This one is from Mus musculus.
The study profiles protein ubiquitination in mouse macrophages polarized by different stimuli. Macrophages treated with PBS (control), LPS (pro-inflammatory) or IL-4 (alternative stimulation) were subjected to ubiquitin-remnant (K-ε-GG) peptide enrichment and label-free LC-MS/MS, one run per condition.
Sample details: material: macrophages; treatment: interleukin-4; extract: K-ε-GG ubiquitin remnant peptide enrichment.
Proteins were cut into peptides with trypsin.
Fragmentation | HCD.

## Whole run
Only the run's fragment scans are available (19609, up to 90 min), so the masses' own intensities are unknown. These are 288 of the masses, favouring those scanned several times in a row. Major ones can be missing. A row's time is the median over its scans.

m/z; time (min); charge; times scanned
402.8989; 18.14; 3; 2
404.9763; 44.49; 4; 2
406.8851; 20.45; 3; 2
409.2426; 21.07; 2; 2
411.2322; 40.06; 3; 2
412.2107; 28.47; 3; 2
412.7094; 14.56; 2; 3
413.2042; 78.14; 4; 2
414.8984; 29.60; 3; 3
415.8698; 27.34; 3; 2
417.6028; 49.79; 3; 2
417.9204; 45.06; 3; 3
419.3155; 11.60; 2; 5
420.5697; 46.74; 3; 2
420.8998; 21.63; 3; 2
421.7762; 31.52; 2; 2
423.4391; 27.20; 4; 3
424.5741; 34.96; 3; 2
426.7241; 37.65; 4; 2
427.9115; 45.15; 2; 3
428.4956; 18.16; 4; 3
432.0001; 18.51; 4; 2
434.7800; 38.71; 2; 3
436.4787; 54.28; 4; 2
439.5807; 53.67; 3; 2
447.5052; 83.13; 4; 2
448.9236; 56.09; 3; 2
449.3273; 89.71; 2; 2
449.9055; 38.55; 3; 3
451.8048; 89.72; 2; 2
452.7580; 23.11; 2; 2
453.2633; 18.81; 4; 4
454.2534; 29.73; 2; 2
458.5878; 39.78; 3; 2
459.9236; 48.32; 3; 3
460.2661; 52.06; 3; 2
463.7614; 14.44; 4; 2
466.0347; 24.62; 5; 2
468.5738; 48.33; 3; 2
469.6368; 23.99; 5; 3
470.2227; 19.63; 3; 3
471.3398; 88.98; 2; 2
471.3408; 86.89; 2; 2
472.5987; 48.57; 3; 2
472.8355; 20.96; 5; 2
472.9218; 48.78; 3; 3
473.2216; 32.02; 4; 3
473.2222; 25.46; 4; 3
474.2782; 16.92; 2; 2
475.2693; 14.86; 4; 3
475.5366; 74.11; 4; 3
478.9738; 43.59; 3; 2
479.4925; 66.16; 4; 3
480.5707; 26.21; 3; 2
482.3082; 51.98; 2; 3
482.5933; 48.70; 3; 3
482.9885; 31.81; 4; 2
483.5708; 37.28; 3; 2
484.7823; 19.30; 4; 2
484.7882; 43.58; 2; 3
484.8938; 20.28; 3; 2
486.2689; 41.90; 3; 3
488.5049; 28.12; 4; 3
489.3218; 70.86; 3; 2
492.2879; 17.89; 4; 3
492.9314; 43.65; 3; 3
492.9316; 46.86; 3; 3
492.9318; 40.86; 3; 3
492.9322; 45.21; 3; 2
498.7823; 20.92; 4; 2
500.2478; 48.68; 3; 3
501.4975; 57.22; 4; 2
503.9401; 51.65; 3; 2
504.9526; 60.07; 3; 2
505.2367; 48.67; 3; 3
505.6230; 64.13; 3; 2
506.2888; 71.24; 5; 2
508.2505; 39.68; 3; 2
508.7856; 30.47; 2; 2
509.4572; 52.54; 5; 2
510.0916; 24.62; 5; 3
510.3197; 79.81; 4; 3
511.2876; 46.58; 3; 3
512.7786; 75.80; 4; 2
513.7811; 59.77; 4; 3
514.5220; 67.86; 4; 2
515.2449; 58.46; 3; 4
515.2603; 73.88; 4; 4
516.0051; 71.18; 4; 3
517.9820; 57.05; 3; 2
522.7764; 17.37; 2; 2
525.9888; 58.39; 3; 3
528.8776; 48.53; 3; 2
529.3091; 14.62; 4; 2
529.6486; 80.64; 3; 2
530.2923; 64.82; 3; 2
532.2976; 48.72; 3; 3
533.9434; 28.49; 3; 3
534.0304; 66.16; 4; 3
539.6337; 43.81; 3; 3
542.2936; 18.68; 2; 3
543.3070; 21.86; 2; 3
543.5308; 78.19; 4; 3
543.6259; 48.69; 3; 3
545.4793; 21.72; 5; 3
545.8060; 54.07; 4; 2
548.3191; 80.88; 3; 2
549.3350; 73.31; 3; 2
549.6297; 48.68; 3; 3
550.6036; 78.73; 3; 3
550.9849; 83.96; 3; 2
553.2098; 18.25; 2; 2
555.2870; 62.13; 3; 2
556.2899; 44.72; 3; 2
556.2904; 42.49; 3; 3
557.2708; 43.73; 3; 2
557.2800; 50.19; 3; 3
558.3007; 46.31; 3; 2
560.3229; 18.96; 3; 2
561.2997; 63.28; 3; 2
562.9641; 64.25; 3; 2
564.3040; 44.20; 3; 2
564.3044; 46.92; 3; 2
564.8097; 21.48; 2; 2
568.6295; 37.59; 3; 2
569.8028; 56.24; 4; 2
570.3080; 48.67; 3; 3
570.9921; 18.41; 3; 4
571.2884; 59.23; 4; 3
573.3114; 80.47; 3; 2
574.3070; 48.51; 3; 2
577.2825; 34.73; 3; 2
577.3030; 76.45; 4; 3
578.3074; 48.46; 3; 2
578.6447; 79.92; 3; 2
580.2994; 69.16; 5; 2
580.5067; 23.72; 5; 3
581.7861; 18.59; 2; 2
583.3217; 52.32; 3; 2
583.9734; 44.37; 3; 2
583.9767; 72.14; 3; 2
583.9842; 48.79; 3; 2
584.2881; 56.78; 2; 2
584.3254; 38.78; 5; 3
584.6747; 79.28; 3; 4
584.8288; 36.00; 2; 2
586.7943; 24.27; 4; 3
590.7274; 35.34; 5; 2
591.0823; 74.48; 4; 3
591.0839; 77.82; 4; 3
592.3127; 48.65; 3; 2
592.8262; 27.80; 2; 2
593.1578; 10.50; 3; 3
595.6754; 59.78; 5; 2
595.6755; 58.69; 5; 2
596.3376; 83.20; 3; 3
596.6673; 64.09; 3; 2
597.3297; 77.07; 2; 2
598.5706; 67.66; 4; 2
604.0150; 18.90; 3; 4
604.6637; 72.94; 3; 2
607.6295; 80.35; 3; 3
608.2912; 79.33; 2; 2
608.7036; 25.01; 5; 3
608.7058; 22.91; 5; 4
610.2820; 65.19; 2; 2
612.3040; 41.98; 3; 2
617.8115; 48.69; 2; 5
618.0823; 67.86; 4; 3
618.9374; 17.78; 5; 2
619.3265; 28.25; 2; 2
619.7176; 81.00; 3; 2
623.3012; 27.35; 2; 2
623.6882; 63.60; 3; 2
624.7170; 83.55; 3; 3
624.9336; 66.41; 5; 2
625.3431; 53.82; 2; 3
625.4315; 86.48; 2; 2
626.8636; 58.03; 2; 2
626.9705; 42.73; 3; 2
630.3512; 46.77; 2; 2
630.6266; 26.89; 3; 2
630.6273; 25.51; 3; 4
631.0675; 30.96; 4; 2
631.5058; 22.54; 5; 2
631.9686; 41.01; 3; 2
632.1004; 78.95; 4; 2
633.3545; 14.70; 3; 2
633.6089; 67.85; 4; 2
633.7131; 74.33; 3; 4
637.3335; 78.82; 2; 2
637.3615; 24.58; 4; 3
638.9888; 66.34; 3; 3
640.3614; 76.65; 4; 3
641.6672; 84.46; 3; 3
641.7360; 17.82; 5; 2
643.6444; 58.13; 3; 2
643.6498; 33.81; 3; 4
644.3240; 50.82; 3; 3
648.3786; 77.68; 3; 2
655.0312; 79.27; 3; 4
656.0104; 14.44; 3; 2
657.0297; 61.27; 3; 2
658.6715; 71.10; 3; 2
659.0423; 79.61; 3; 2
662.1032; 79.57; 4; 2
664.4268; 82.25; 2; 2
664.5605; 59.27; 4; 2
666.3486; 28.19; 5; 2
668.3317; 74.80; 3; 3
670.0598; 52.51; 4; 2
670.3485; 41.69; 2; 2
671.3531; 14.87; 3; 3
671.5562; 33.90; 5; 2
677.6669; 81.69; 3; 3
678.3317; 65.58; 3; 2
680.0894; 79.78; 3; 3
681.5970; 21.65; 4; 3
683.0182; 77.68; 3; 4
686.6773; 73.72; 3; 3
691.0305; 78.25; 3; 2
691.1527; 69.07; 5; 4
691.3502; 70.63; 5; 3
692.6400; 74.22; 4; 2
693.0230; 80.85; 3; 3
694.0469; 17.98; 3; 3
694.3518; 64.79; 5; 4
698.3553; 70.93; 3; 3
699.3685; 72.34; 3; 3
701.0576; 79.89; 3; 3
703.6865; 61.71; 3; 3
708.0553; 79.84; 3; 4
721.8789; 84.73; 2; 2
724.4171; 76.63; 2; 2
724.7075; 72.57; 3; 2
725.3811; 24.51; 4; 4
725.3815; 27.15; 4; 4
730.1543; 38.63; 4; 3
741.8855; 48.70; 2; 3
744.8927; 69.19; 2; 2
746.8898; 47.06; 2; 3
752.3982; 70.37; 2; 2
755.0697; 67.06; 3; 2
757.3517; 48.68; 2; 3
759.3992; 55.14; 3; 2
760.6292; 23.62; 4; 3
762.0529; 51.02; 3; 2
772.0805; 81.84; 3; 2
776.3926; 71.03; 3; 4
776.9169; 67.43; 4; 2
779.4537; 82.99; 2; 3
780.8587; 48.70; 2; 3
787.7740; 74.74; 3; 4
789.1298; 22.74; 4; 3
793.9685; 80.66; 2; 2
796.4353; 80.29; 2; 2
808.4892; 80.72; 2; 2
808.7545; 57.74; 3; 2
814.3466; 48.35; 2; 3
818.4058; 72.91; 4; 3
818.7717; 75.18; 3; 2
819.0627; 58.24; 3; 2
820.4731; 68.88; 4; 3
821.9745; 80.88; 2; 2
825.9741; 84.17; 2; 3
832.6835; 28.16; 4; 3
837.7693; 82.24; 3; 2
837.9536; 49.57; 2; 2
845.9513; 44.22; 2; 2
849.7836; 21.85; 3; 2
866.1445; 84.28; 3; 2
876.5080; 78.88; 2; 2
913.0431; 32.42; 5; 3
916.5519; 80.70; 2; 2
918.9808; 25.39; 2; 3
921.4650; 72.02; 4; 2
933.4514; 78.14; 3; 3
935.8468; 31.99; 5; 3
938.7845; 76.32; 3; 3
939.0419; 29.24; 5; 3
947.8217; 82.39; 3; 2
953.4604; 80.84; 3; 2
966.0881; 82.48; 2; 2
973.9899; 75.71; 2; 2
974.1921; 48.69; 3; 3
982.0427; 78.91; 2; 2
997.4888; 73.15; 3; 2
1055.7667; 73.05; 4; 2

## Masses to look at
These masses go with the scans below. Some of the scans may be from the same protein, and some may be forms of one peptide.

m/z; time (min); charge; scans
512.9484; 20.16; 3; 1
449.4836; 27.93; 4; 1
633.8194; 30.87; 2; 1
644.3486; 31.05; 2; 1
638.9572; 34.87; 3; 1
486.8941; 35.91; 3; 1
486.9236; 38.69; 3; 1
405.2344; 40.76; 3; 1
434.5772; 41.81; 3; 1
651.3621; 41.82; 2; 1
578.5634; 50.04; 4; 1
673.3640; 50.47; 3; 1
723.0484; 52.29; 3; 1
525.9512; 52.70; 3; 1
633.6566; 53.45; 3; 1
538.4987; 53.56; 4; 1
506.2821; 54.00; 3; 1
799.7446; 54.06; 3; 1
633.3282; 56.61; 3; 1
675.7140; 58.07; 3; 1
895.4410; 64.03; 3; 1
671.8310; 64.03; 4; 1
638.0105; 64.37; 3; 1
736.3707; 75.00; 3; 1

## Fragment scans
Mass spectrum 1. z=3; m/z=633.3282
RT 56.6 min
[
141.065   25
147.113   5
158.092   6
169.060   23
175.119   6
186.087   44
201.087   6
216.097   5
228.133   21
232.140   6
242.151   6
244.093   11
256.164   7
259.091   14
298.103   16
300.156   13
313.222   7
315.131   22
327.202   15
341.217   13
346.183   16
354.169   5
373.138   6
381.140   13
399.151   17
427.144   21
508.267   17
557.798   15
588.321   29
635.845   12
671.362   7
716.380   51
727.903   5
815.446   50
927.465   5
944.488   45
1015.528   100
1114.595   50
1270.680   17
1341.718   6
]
Identified fragments: 175.119 y1 +R, 232.140 y2 +G, 346.183 y3 +N, 588.321 y4 +K(gg), 716.380 y5 +Q, 815.446 y6 +V, 944.488 y7 +E, 1015.528 y8 +A, 508.267 y8²⁺, 1114.595 y9 +V, 557.798 y9²⁺, 1270.680 y11 +GV, 635.845 y11²⁺, 1341.718 y12 +A, 671.362 y12²⁺, 727.903 y13²⁺ +L, 186.087 b2 +AN, 315.131 b3 +E, 927.465 y7-NH3, 169.060 b2-NH3, 298.103 b3-NH3, 427.144 b4-NH3, 158.092 a2, 201.087 internal-AE, 216.097 internal-NE-CO, 228.133 internal-VQ, 242.151 internal-LAG, 244.093 internal-NE, 256.164 internal-GVV, 259.091 internal-EE, 300.156 internal-VAE, 327.202 internal-AGVV, 341.217 internal-LAGV
Peptide call: ANEELAGVVAEVQK(gg)NGR
Confidence in the match: almost certain

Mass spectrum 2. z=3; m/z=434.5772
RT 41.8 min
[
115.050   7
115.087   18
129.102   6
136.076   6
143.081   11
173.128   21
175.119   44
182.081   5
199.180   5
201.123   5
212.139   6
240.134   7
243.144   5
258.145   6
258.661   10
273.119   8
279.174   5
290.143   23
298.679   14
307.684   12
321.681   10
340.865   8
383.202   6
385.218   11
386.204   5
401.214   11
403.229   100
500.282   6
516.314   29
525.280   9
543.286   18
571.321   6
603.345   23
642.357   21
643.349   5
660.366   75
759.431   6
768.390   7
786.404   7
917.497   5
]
Identified fragments: 175.119 y1 +R, 290.143 y2 +D, 403.229 y3 +L, 516.314 y4 +I, 258.661 y4²⁺, 603.345 y5 +S, 660.366 y6 +G, 759.431 y7 +V, 917.497 y9 +GT, 143.081 b2 +AA, 385.218 b3 +K(gg), 543.286 b5 +GT, 642.357 b6 +V, 321.681 b6²⁺, 786.404 b8 +GS, 273.119 y2-NH3, 386.204 y3-NH3, 643.349 y6-NH3, 571.321 y10-H2O²⁺, 525.280 b5-H2O, 768.390 b8-H2O, 115.087 a2, 173.128 internal-TV-CO, 201.123 internal-TV, 240.134 internal-GTV-H2O, 258.145 internal-GTV, 383.202 internal-K(gg)GT-H2O, 401.214 internal-K(gg)GT, 500.282 internal-K(gg)GTV
Peptide call: AAK(gg)GTVGSILDR
Confidence in the match: almost certain

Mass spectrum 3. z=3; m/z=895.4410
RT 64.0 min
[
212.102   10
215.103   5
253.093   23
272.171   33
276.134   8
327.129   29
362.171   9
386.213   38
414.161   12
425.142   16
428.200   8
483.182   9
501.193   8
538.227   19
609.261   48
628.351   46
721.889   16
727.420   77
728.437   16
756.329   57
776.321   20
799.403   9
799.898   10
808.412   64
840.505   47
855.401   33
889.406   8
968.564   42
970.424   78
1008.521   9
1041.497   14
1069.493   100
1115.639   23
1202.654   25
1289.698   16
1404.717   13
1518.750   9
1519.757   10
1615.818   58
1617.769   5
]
Identified fragments: 272.171 y2 +PR, 386.213 y3 +N, 628.351 y4 +K(gg), 727.420 y5 +V, 840.505 y6 +I, 968.564 y7 +Q, 1115.639 y8 +F, 1202.654 y9 +S, 1289.698 y10 +S, 1404.717 y11 +D, 1518.750 y12 +N, 1615.818 y13 +P, 808.412 y13²⁺, 253.093 b2 +DH, 425.142 b4 +GD, 538.227 b5 +L, 609.261 b6 +A, 756.329 b7 +F, 855.401 b8 +V, 428.200 b8²⁺, 970.424 b9 +D, 1069.493 b10 +V, 799.403 y13-H2O²⁺, 799.898 y13-NH3²⁺, 1041.497 a10, 212.102 internal-PN, 215.103 internal-VD, 276.134 internal-FQ, 327.129 internal-PND, 362.171 internal-FVD, 414.161 internal-PNDS, 501.193 internal-PNDSS, 1519.757 y12 M+1
Peptide call: DHGDLAFVDVPNDSSFQIVK(gg)NPR
Confidence in the match: almost certain

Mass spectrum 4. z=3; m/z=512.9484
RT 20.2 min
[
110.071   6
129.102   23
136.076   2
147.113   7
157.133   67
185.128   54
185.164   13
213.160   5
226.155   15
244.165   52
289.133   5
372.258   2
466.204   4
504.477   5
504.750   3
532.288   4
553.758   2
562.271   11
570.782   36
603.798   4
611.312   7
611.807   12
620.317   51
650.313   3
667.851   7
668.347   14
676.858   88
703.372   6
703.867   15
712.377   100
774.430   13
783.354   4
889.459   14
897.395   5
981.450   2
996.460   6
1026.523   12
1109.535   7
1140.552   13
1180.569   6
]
Identified fragments: 147.113 y1 +K, 244.165 y2 +P, 372.258 y3 +K, 532.288 y4 +C(cam), 774.430 y5 +K(gg), 889.459 y6 +D, 1026.523 y7 +H, 1140.552 y8 +N, 570.782 y8²⁺, 620.317 y9²⁺ +V, 676.858 y10²⁺ +I, 712.377 y11²⁺ +A, 185.128 b2 +IA, 129.102 y1-H2O, 226.155 y2-H2O, 504.750 y7-H2O²⁺, 562.271 y8-NH3²⁺, 611.312 y9-H2O²⁺, 611.807 y9-NH3²⁺, 667.851 y10-H2O²⁺, 668.347 y10-NH3²⁺, 703.372 y11-H2O²⁺, 703.867 y11-NH3²⁺, 157.133 a2, 185.164 internal-IV-CO, 213.160 internal-IV, 289.133 internal-C(cam)K, 466.204 internal-VNHD, 110.071 imm H
Peptide call: IAIVNHDK(gg)C(cam)KPK
Confidence in the match: almost certain

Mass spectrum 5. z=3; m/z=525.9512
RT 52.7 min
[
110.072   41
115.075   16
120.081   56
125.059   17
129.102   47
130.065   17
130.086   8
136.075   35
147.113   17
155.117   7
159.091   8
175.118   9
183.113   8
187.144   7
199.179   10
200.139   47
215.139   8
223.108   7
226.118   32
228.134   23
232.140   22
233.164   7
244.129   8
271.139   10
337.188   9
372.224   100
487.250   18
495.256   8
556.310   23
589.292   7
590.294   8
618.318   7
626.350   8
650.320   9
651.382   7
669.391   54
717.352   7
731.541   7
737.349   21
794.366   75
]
Identified fragments: 147.113 y1 +K, 372.224 y3 +PQ, 487.250 y4 +D, 244.129 y4²⁺, 650.320 y5 +Y, 737.349 y6 +S, 794.366 y7 +G, 556.310 b4, 669.391 b5 +L, 129.102 y1-H2O, 130.086 y1-NH3, 651.382 b5-H2O, 226.118 internal-PQ, 136.075 imm Y
Peptide call: AK(gg)IELLGSYDPQK
Confidence in the match: almost certain

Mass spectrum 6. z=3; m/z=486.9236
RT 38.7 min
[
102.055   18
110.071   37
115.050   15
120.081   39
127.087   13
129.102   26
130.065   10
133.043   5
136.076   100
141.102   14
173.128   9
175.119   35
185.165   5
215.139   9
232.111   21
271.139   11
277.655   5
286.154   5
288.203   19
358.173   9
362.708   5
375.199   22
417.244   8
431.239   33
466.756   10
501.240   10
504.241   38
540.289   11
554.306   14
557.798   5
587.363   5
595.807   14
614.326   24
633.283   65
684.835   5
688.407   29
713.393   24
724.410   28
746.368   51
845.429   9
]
Identified fragments: 175.119 y1 +R, 375.199 y3 +AE, 504.241 y4 +E, 633.283 y5 +E, 746.368 y6 +I, 845.429 y7 +V, 501.240 b4, 614.326 b5 +L, 713.393 b6 +V, 286.154 y2-H2O, 358.173 y3-NH3, 102.055 imm E
Peptide call: GSNK(gg)LVIEEAER
Confidence in the match: almost certain

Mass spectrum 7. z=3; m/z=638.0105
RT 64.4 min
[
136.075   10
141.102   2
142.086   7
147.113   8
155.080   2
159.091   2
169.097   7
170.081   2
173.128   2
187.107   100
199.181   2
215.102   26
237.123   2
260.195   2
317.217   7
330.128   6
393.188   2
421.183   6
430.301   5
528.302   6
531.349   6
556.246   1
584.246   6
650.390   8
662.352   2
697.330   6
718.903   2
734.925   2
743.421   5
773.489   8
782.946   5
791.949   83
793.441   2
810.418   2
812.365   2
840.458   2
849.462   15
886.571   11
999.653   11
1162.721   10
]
Identified fragments: 147.113 y1 +K, 260.195 y2 +I, 317.217 y3 +G, 430.301 y4 +L, 531.349 y5 +T, 773.489 y6 +K(gg), 886.571 y7 +I, 999.653 y8 +I, 1162.721 y9 +Y, 650.390 y10²⁺ +H, 743.421 y12²⁺ +GE, 791.949 y13²⁺ +P, 528.302 y13³⁺, 849.462 y14²⁺ +D, 215.102 b2 +DV, 330.128 b3 +D, 782.946 y13-H2O²⁺, 840.458 y14-H2O²⁺, 187.107 a2, 155.080 internal-PG, 421.183 internal-PGEH, 584.246 internal-PGEHY, 697.330 internal-PGEHYI, 136.075 imm Y
Peptide call: DVDPGEHYIIK(gg)TLGIK
Confidence in the match: almost certain

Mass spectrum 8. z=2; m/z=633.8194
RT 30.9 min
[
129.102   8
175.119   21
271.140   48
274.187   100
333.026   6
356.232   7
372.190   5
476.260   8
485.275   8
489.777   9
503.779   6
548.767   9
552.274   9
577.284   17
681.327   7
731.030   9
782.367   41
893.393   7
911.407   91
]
Identified fragments: 175.119 y1 +R, 274.187 y2 +V, 552.274 y4 +YD, 681.327 y5 +E, 782.367 y6 +T, 911.407 y7 +E, 577.284 y8²⁺ +K(gg), 356.232 b2 +LK(gg), 485.275 b3 +E, 372.190 y3-NH3, 893.393 y7-H2O
Peptide call: LK(gg)ETEYDVR
Confidence in the match: almost certain

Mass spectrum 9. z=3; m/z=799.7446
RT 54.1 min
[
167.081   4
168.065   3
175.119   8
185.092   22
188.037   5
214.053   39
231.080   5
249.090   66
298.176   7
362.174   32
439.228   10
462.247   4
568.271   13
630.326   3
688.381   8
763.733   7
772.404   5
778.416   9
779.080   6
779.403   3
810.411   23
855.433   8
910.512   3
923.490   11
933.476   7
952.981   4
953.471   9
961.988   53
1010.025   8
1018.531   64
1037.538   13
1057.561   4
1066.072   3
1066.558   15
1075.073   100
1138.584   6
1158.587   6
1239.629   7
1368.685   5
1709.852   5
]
Identified fragments: -
Peptide call: unidentified

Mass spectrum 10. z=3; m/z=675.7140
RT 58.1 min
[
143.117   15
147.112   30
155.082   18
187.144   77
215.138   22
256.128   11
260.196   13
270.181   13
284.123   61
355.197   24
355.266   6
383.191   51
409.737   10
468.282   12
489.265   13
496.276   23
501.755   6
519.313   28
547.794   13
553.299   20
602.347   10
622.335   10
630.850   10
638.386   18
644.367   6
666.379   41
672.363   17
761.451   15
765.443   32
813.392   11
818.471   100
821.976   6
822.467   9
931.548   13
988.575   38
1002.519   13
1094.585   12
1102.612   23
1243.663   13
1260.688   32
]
Identified fragments: 147.112 y1 +K, 260.196 y2 +L, 519.313 y5 +STA, 761.451 y6 +K(gg), 818.471 y7 +G, 409.737 y7²⁺, 931.548 y8 +I, 988.575 y9 +G, 1102.612 y10 +N, 1260.688 y12 +GT, 630.850 y12²⁺, 821.976 y16²⁺, 155.082 b2 +PG, 284.123 b3 +E, 383.191 b4 +V, 496.276 b5 +L, 553.299 b6 +G, 666.379 b7 +L, 765.443 b8 +V, 822.467 b9 +G, 1094.585 b12 +TNG, 1243.663 y12-NH3, 622.335 y12-NH3²⁺, 256.128 a3, 355.197 a4, 468.282 a5, 638.386 a7, 270.181 internal-VLG
Peptide call: PGEVLGLVGTNGIGK(gg)STALK
Confidence in the match: almost certain

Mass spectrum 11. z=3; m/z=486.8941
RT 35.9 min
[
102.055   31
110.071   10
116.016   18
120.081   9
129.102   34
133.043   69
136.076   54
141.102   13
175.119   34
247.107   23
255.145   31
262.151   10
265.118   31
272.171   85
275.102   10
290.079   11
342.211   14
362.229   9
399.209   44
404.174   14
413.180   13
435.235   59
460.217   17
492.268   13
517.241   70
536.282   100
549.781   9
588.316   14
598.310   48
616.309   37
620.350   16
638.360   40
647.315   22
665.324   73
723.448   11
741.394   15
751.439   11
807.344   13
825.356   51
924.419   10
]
Identified fragments: 175.119 y1 +R, 272.171 y2 +P, 435.235 y3 +Y, 536.282 y4 +T, 665.324 y5 +E, 825.356 y6 +C(cam), 413.180 y6²⁺, 924.419 y7 +V, 255.145 y2-NH3, 647.315 y5-H2O, 807.344 y6-H2O, 404.174 y6-H2O²⁺, 275.102 b2-H2O, 517.241 b3-H2O, 616.309 b4-H2O, 102.055 a1, 265.118 a2, 290.079 internal-C(cam)E, 342.211 internal-K(gg)V, 133.043 imm C(cam), 136.076 imm Y
Peptide call: EYK(gg)VC(cam)ETYPR
Confidence in the match: almost certain

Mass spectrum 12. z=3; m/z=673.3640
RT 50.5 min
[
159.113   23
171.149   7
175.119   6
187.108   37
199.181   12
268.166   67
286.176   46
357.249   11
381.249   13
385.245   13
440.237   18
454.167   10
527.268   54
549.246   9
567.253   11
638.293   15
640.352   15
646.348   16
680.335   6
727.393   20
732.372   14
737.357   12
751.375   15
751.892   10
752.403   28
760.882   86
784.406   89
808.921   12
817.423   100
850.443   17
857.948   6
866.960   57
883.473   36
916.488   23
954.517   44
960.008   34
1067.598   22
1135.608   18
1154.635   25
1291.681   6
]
Identified fragments: 175.119 y1 +R, 440.237 y4 +GHA, 527.268 y5 +S, 640.352 y6 +I, 784.406 y8 +GS, 883.473 y9 +V, 954.517 y10 +A, 1067.598 y11 +L, 1154.635 y12 +S, 732.372 y15²⁺ +GDH, 760.882 y16²⁺ +G, 817.423 y17²⁺ +L, 866.960 y18²⁺ +V, 916.488 y19²⁺ +V, 960.008 y20²⁺ +S, 187.108 b2 +VS, 286.176 b3 +V, 385.245 b4 +V, 727.393 b8, 1135.608 b12, 646.348 b14²⁺ +VG, 857.948 y18-H2O²⁺, 268.166 b3-H2O, 159.113 a2, 357.249 a4
Peptide call: VSVVLGGDHSLAVGSISGHAR
Confidence in the match: almost certain

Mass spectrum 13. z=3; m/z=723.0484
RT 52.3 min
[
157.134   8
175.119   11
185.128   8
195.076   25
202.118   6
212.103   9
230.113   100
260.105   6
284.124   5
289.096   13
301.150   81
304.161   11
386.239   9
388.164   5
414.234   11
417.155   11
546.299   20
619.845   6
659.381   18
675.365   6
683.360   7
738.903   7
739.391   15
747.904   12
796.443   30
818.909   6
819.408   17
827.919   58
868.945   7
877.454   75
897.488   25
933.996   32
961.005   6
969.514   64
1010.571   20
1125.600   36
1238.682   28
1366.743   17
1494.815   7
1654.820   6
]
Identified fragments: 175.119 y1 +R, 304.161 y2 +E, 546.299 y3 +K(gg), 659.381 y4 +L, 796.443 y5 +H, 897.488 y6 +T, 1010.571 y7 +L, 1125.600 y8 +D, 1238.682 y9 +L, 619.845 y9²⁺, 1366.743 y10 +Q, 747.904 y11²⁺ +Q, 1654.820 y12 +C(cam), 827.919 y12²⁺, 877.454 y13²⁺ +V, 933.996 y14²⁺ +I, 969.514 y15²⁺ +A, 230.113 b2 +TQ, 301.150 b3 +A, 414.234 b4 +I, 675.365 y10-NH3²⁺, 738.903 y11-H2O²⁺, 739.391 y11-NH3²⁺, 818.909 y12-H2O²⁺, 819.408 y12-NH3²⁺, 868.945 y13-NH3²⁺, 961.005 y15-NH3²⁺, 212.103 b2-H2O, 284.124 b3-NH3, 202.118 a2, 386.239 a4, 157.134 internal-AI-CO, 185.128 internal-AI, 260.105 internal-VC(cam), 289.096 internal-C(cam)Q, 388.164 internal-VC(cam)Q, 417.155 internal-C(cam)QQ
Peptide call: TQAIVC(cam)QQLDLTHLK(gg)ER
Confidence in the match: almost certain

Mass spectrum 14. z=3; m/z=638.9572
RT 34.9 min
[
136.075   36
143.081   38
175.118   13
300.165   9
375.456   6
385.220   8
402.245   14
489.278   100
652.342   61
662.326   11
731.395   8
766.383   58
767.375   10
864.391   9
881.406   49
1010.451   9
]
Identified fragments: 175.118 y1 +R, 402.245 y3 +NI, 489.278 y4 +S, 652.342 y5 +Y, 766.383 y6 +N, 881.406 y7 +D, 1010.451 y8 +E, 143.081 b2 +AA, 662.326 b6, 385.220 y3-NH3, 864.391 y7-NH3, 300.165 internal-GK(gg), 136.075 imm Y
Peptide call: AAGK(gg)GYENEDNYSNIR
Confidence in the match: almost certain

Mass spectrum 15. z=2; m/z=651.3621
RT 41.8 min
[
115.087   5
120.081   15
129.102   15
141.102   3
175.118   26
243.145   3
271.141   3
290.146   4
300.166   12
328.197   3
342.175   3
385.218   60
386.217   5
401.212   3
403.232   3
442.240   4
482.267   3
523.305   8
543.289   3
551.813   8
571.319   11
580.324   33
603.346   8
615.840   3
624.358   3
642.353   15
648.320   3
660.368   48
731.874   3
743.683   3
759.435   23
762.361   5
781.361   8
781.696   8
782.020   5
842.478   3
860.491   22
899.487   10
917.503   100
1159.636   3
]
Same neutral mass as scan 2, at another charge and at about the same time. The peaks in common include that scan's b6, y1, y2, y3, y5, y6, y7 and y9.
Identified fragments: 175.118 y1 +R, 290.146 y2 +D, 403.232 y3 +L, 603.346 y5 +SI, 660.368 y6 +G, 759.435 y7 +V, 860.491 y8 +T, 917.503 y9 +G, 1159.636 y10 +K(gg), 580.324 y10²⁺, 615.840 y11²⁺ +A, 385.218 b3 +AAK(gg), 442.240 b4 +G, 543.289 b5 +T, 642.353 b6 +V, 899.487 b9 +GSI, 842.478 y8-H2O, 571.319 y10-H2O²⁺, 115.087 a2, 300.166 internal-K(gg)G, 401.212 internal-K(gg)GT
Peptide call: AAK(gg)GTVGSILDR
Confidence in the match: almost certain

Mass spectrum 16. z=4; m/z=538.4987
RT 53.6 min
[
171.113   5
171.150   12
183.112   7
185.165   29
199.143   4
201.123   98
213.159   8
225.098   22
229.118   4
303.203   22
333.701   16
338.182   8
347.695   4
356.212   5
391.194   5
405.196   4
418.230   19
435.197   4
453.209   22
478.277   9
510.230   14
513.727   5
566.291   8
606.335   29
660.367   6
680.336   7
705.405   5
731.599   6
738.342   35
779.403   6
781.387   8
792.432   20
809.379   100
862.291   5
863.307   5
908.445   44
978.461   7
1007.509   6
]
Identified fragments: -
Peptide call: not identified

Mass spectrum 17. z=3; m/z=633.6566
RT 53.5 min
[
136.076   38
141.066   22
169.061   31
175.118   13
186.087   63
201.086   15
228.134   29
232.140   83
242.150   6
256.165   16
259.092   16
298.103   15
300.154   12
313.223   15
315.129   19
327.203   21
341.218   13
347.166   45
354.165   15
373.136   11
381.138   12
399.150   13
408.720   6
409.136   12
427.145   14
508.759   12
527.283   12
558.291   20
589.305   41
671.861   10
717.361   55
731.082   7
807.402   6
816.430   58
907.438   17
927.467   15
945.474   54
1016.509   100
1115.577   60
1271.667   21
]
Identified fragments: -
Peptide call: not identified

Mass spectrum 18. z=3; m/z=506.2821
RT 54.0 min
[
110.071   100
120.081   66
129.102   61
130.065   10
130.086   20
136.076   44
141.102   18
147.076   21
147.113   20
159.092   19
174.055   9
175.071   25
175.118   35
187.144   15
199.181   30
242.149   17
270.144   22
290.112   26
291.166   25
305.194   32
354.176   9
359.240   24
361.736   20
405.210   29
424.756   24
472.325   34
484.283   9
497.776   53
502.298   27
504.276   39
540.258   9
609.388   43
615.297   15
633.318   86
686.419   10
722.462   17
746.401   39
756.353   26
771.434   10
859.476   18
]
Identified fragments: 147.113 y1 +K, 291.166 y3 +GS, 405.210 y4 +N, 504.276 y5 +V, 633.318 y6 +E, 746.401 y7 +L, 175.071 b2 +SS, 771.434 b6, 129.102 y1-H2O, 130.086 y1-NH3, 270.144 b3-H2O, 147.076 a2, 484.283 internal-LQK(gg)
Peptide call: SSLQK(gg)LLEVNGSK
Confidence in the match: almost certain

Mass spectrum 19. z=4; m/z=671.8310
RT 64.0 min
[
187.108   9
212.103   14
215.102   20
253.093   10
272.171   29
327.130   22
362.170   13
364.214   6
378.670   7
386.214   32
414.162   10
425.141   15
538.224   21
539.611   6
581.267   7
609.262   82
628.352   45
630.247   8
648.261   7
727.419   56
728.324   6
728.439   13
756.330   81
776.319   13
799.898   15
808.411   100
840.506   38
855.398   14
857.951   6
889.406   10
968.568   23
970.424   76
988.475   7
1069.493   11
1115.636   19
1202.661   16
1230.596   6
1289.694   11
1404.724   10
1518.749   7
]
The same neutral mass as scan 3, in a different charge state and at about the same time. Recurring here: scan 3's y5, y6, y7, y8, y9, y10, y11 and y13²⁺.
Identified fragments: 272.171 y2 +PR, 386.214 y3 +N, 628.352 y4 +K(gg), 727.419 y5 +V, 364.214 y5²⁺, 840.506 y6 +I, 968.568 y7 +Q, 1115.636 y8 +F, 1202.661 y9 +S, 1289.694 y10 +S, 1404.724 y11 +D, 808.411 y13²⁺ +PN, 857.951 y14²⁺ +V, 253.093 b2 +DH, 425.141 b4 +GD, 538.224 b5 +L, 609.262 b6 +A, 756.330 b7 +F, 378.670 b7²⁺, 855.398 b8 +V, 970.424 b9 +D, 1069.493 b10 +V, 799.898 y13-NH3²⁺, 581.267 a6, 187.108 internal-VD-CO, 212.103 internal-PN, 215.102 internal-VD, 327.130 internal-PND, 362.170 internal-FVD, 414.162 internal-PNDS, 648.261 internal-PNDSSF
Peptide call: DHGDLAFVDVPNDSSFQIVK(gg)NPR
Confidence in the match: almost certain

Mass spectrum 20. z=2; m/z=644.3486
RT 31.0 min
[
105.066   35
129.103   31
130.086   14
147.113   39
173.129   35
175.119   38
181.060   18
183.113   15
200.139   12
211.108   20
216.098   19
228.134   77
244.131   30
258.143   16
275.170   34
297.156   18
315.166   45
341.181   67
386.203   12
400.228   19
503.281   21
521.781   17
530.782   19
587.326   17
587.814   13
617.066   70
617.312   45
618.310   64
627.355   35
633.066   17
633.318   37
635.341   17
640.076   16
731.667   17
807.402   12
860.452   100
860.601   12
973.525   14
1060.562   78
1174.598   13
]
Identified fragments: 147.113 y1 +K, 275.170 y2 +Q, 503.281 y4 +VE, 618.310 y5 +D, 860.452 y6 +K(gg), 973.525 y7 +I, 1060.562 y8 +S, 530.782 y8²⁺, 1174.598 y9 +N, 587.814 y9²⁺, 228.134 b2 +LN, 315.166 b3 +S, 129.103 y1-H2O, 130.086 y1-NH3, 258.143 y2-NH3, 386.203 y3-H2O, 521.781 y8-H2O²⁺, 211.108 b2-NH3, 297.156 b3-H2O, 200.139 a2, 635.341 precursor-H2O²⁺
Peptide call: LNSIK(gg)DVEQK
Confidence in the match: almost certain

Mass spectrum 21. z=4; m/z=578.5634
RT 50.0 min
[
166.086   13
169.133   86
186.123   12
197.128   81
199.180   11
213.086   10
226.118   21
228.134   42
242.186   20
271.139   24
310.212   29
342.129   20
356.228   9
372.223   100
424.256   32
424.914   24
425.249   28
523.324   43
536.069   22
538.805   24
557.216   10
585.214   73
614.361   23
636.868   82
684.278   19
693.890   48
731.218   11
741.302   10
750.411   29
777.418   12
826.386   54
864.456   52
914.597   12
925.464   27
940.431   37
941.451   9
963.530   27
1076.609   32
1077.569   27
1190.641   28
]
Identified fragments: 372.223 y3 +PQK, 614.361 y4 +K(gg), 777.418 y5 +Y, 864.456 y6 +S, 963.530 y7 +V, 1077.569 y8 +N, 1190.641 y9 +L, 693.890 y11²⁺ +PV, 242.186 b2 +LK, 826.386 b8, 925.464 b9 +V, 310.212 internal-PVL, 342.129 internal-PDE, 424.256 internal-PVLN, 523.324 internal-PVLNV, 585.214 internal-PDEGGE
Peptide call: LKPDEGGEVPVLNVSYK(gg)PQK
Confidence in the match: almost certain

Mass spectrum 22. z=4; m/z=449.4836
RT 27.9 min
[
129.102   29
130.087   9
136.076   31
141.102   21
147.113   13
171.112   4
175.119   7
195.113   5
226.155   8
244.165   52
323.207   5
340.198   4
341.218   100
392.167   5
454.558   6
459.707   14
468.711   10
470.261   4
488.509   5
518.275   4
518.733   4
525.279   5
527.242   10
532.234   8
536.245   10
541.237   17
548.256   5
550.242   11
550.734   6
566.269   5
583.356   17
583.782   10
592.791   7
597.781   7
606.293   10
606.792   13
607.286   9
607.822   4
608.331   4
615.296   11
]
Identified fragments: 147.113 y1 +K, 244.165 y2 +P, 341.218 y3 +P, 171.112 y3²⁺, 583.356 y4 +K(gg), 566.269 b5, 468.711 b9²⁺, 550.242 b10²⁺ +Y, 129.102 y1-H2O, 130.087 y1-NH3, 226.155 y2-H2O, 323.207 y3-H2O, 548.256 b5-H2O, 459.707 b9-H2O²⁺, 541.237 b10-H2O²⁺, 597.781 b11-H2O²⁺, 195.113 internal-PP, 340.198 internal-K(gg)P, 136.076 imm Y
Peptide call: EGNHKPGTDYLK(gg)PPK
Confidence in the match: almost certain

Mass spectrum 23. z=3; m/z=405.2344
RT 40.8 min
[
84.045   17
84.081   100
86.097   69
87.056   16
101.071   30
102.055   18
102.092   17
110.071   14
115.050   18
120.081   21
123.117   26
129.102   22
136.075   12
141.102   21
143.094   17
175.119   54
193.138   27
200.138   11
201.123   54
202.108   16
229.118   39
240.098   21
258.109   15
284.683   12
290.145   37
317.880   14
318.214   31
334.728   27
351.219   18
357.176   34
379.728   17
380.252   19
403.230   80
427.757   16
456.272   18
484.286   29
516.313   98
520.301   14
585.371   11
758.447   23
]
Identified fragments: 175.119 y1 +R, 290.145 y2 +D, 403.230 y3 +L, 516.313 y4 +L, 758.447 y5 +K(gg), 379.728 y5²⁺, 229.118 b2 +VE, 357.176 b3 +Q, 484.286 y7-H2O²⁺, 201.123 a2, 240.098 internal-EQ-H2O, 258.109 internal-EQ, 84.045 imm E-H2O, 86.097 imm L/I, 101.071 imm Q, 102.055 imm E
Peptide call: VEQVK(gg)LLDR
Confidence in the match: almost certain

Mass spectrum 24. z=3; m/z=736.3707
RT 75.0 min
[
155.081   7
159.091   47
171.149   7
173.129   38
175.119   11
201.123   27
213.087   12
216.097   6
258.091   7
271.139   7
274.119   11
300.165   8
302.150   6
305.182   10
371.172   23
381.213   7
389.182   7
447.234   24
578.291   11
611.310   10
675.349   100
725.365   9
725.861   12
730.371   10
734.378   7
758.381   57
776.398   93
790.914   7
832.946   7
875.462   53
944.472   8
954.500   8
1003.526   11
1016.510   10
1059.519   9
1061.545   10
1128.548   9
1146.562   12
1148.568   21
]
Identified fragments: 305.182 y3 +SAK, 578.291 y5 +C(cam)I, 675.349 y6 +P, 776.398 y7 +T, 875.462 y8 +V, 1061.545 y9 +W, 1148.568 y10 +S, 725.365 y13²⁺ +PGF, 300.165 b2 +GK(gg), 447.234 b3 +F, 758.381 b6 +PDV, 1059.519 b9 +PGF, 1146.562 b10 +S, 201.123 y2-NH3, 1128.548 b10-H2O, 730.371 precursor-H2O³⁺, 155.081 internal-PG, 213.087 internal-PD, 258.091 internal-PC(cam), 274.119 internal-SW, 302.150 internal-PGF, 371.172 internal-PC(cam)I, 389.182 internal-PGFS, 159.091 imm W, 725.861 y13²⁺ M+1
Peptide call: GK(gg)FPDVPGFSWVTPC(cam)ISAK
Confidence in the match: almost certain

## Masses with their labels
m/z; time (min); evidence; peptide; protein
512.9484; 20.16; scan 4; IAIVNHDK(gg)C(cam)KPK; Abce1
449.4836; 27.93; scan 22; EGNHKPGTDYLK(gg)PPK; Arg1
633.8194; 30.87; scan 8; LK(gg)ETEYDVR; Arg1
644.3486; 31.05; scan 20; LNSIK(gg)DVEQK; Abce1
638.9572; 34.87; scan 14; AAGK(gg)GYENEDNYSNIR; Mtmr6
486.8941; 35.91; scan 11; EYK(gg)VC(cam)ETYPR; Mtmr6
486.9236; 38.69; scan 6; GSNK(gg)LVIEEAER; Cct4
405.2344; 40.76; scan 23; VEQVK(gg)LLDR; Mtmr6
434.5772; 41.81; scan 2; AAK(gg)GTVGSILDR; Abce1
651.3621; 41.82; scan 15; AAK(gg)GTVGSILDR; Abce1
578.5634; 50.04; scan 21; LKPDEGGEVPVLNVSYK(gg)PQK; Abce1
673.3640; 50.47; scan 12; VSVVLGGDHSLAVGSISGHAR; Arg1
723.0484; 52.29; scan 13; TQAIVC(cam)QQLDLTHLK(gg)ER; Abce1
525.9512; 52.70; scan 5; AK(gg)IELLGSYDPQK; Acp1
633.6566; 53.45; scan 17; unknown; -
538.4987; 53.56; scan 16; unknown; -
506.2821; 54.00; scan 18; SSLQK(gg)LLEVNGSK; Mtmr6
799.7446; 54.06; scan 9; unknown; -
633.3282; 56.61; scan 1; ANEELAGVVAEVQK(gg)NGR; Arg1
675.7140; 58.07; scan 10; PGEVLGLVGTNGIGK(gg)STALK; Abce1
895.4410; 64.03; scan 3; DHGDLAFVDVPNDSSFQIVK(gg)NPR; Arg1
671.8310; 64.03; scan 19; DHGDLAFVDVPNDSSFQIVK(gg)NPR; Arg1
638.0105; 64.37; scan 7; DVDPGEHYIIK(gg)TLGIK; Arg1
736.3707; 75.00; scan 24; GK(gg)FPDVPGFSWVTPC(cam)ISAK; Arg1

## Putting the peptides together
- Scans 1, 3, 7, 8, 12, 19, 22 and 24: 7 peptides of Arginase-1 (Arg1, Q61176). These scans cover residues 40-71, 76-113, 154-172, 181-196 and 309-323 of its 323 residues.
- Scans 2, 4, 10, 13, 15, 20 and 21: 6 peptides of ATP-binding cassette sub-family E member 1 (Abce1, P61222). These scans cover residues 8-19, 102-121, 179-190, 196-212, 396-415 and 580-589 of its 599 residues.
- Scans 11, 14, 18 and 23: 4 peptides of Phosphatidylinositol-3,5-bisphosphate 3-phosphatase MTMR6 (Mtmr6, Q8VE11). These scans cover residues 9-17, 152-161, 250-265 and 279-291 of its 617 residues.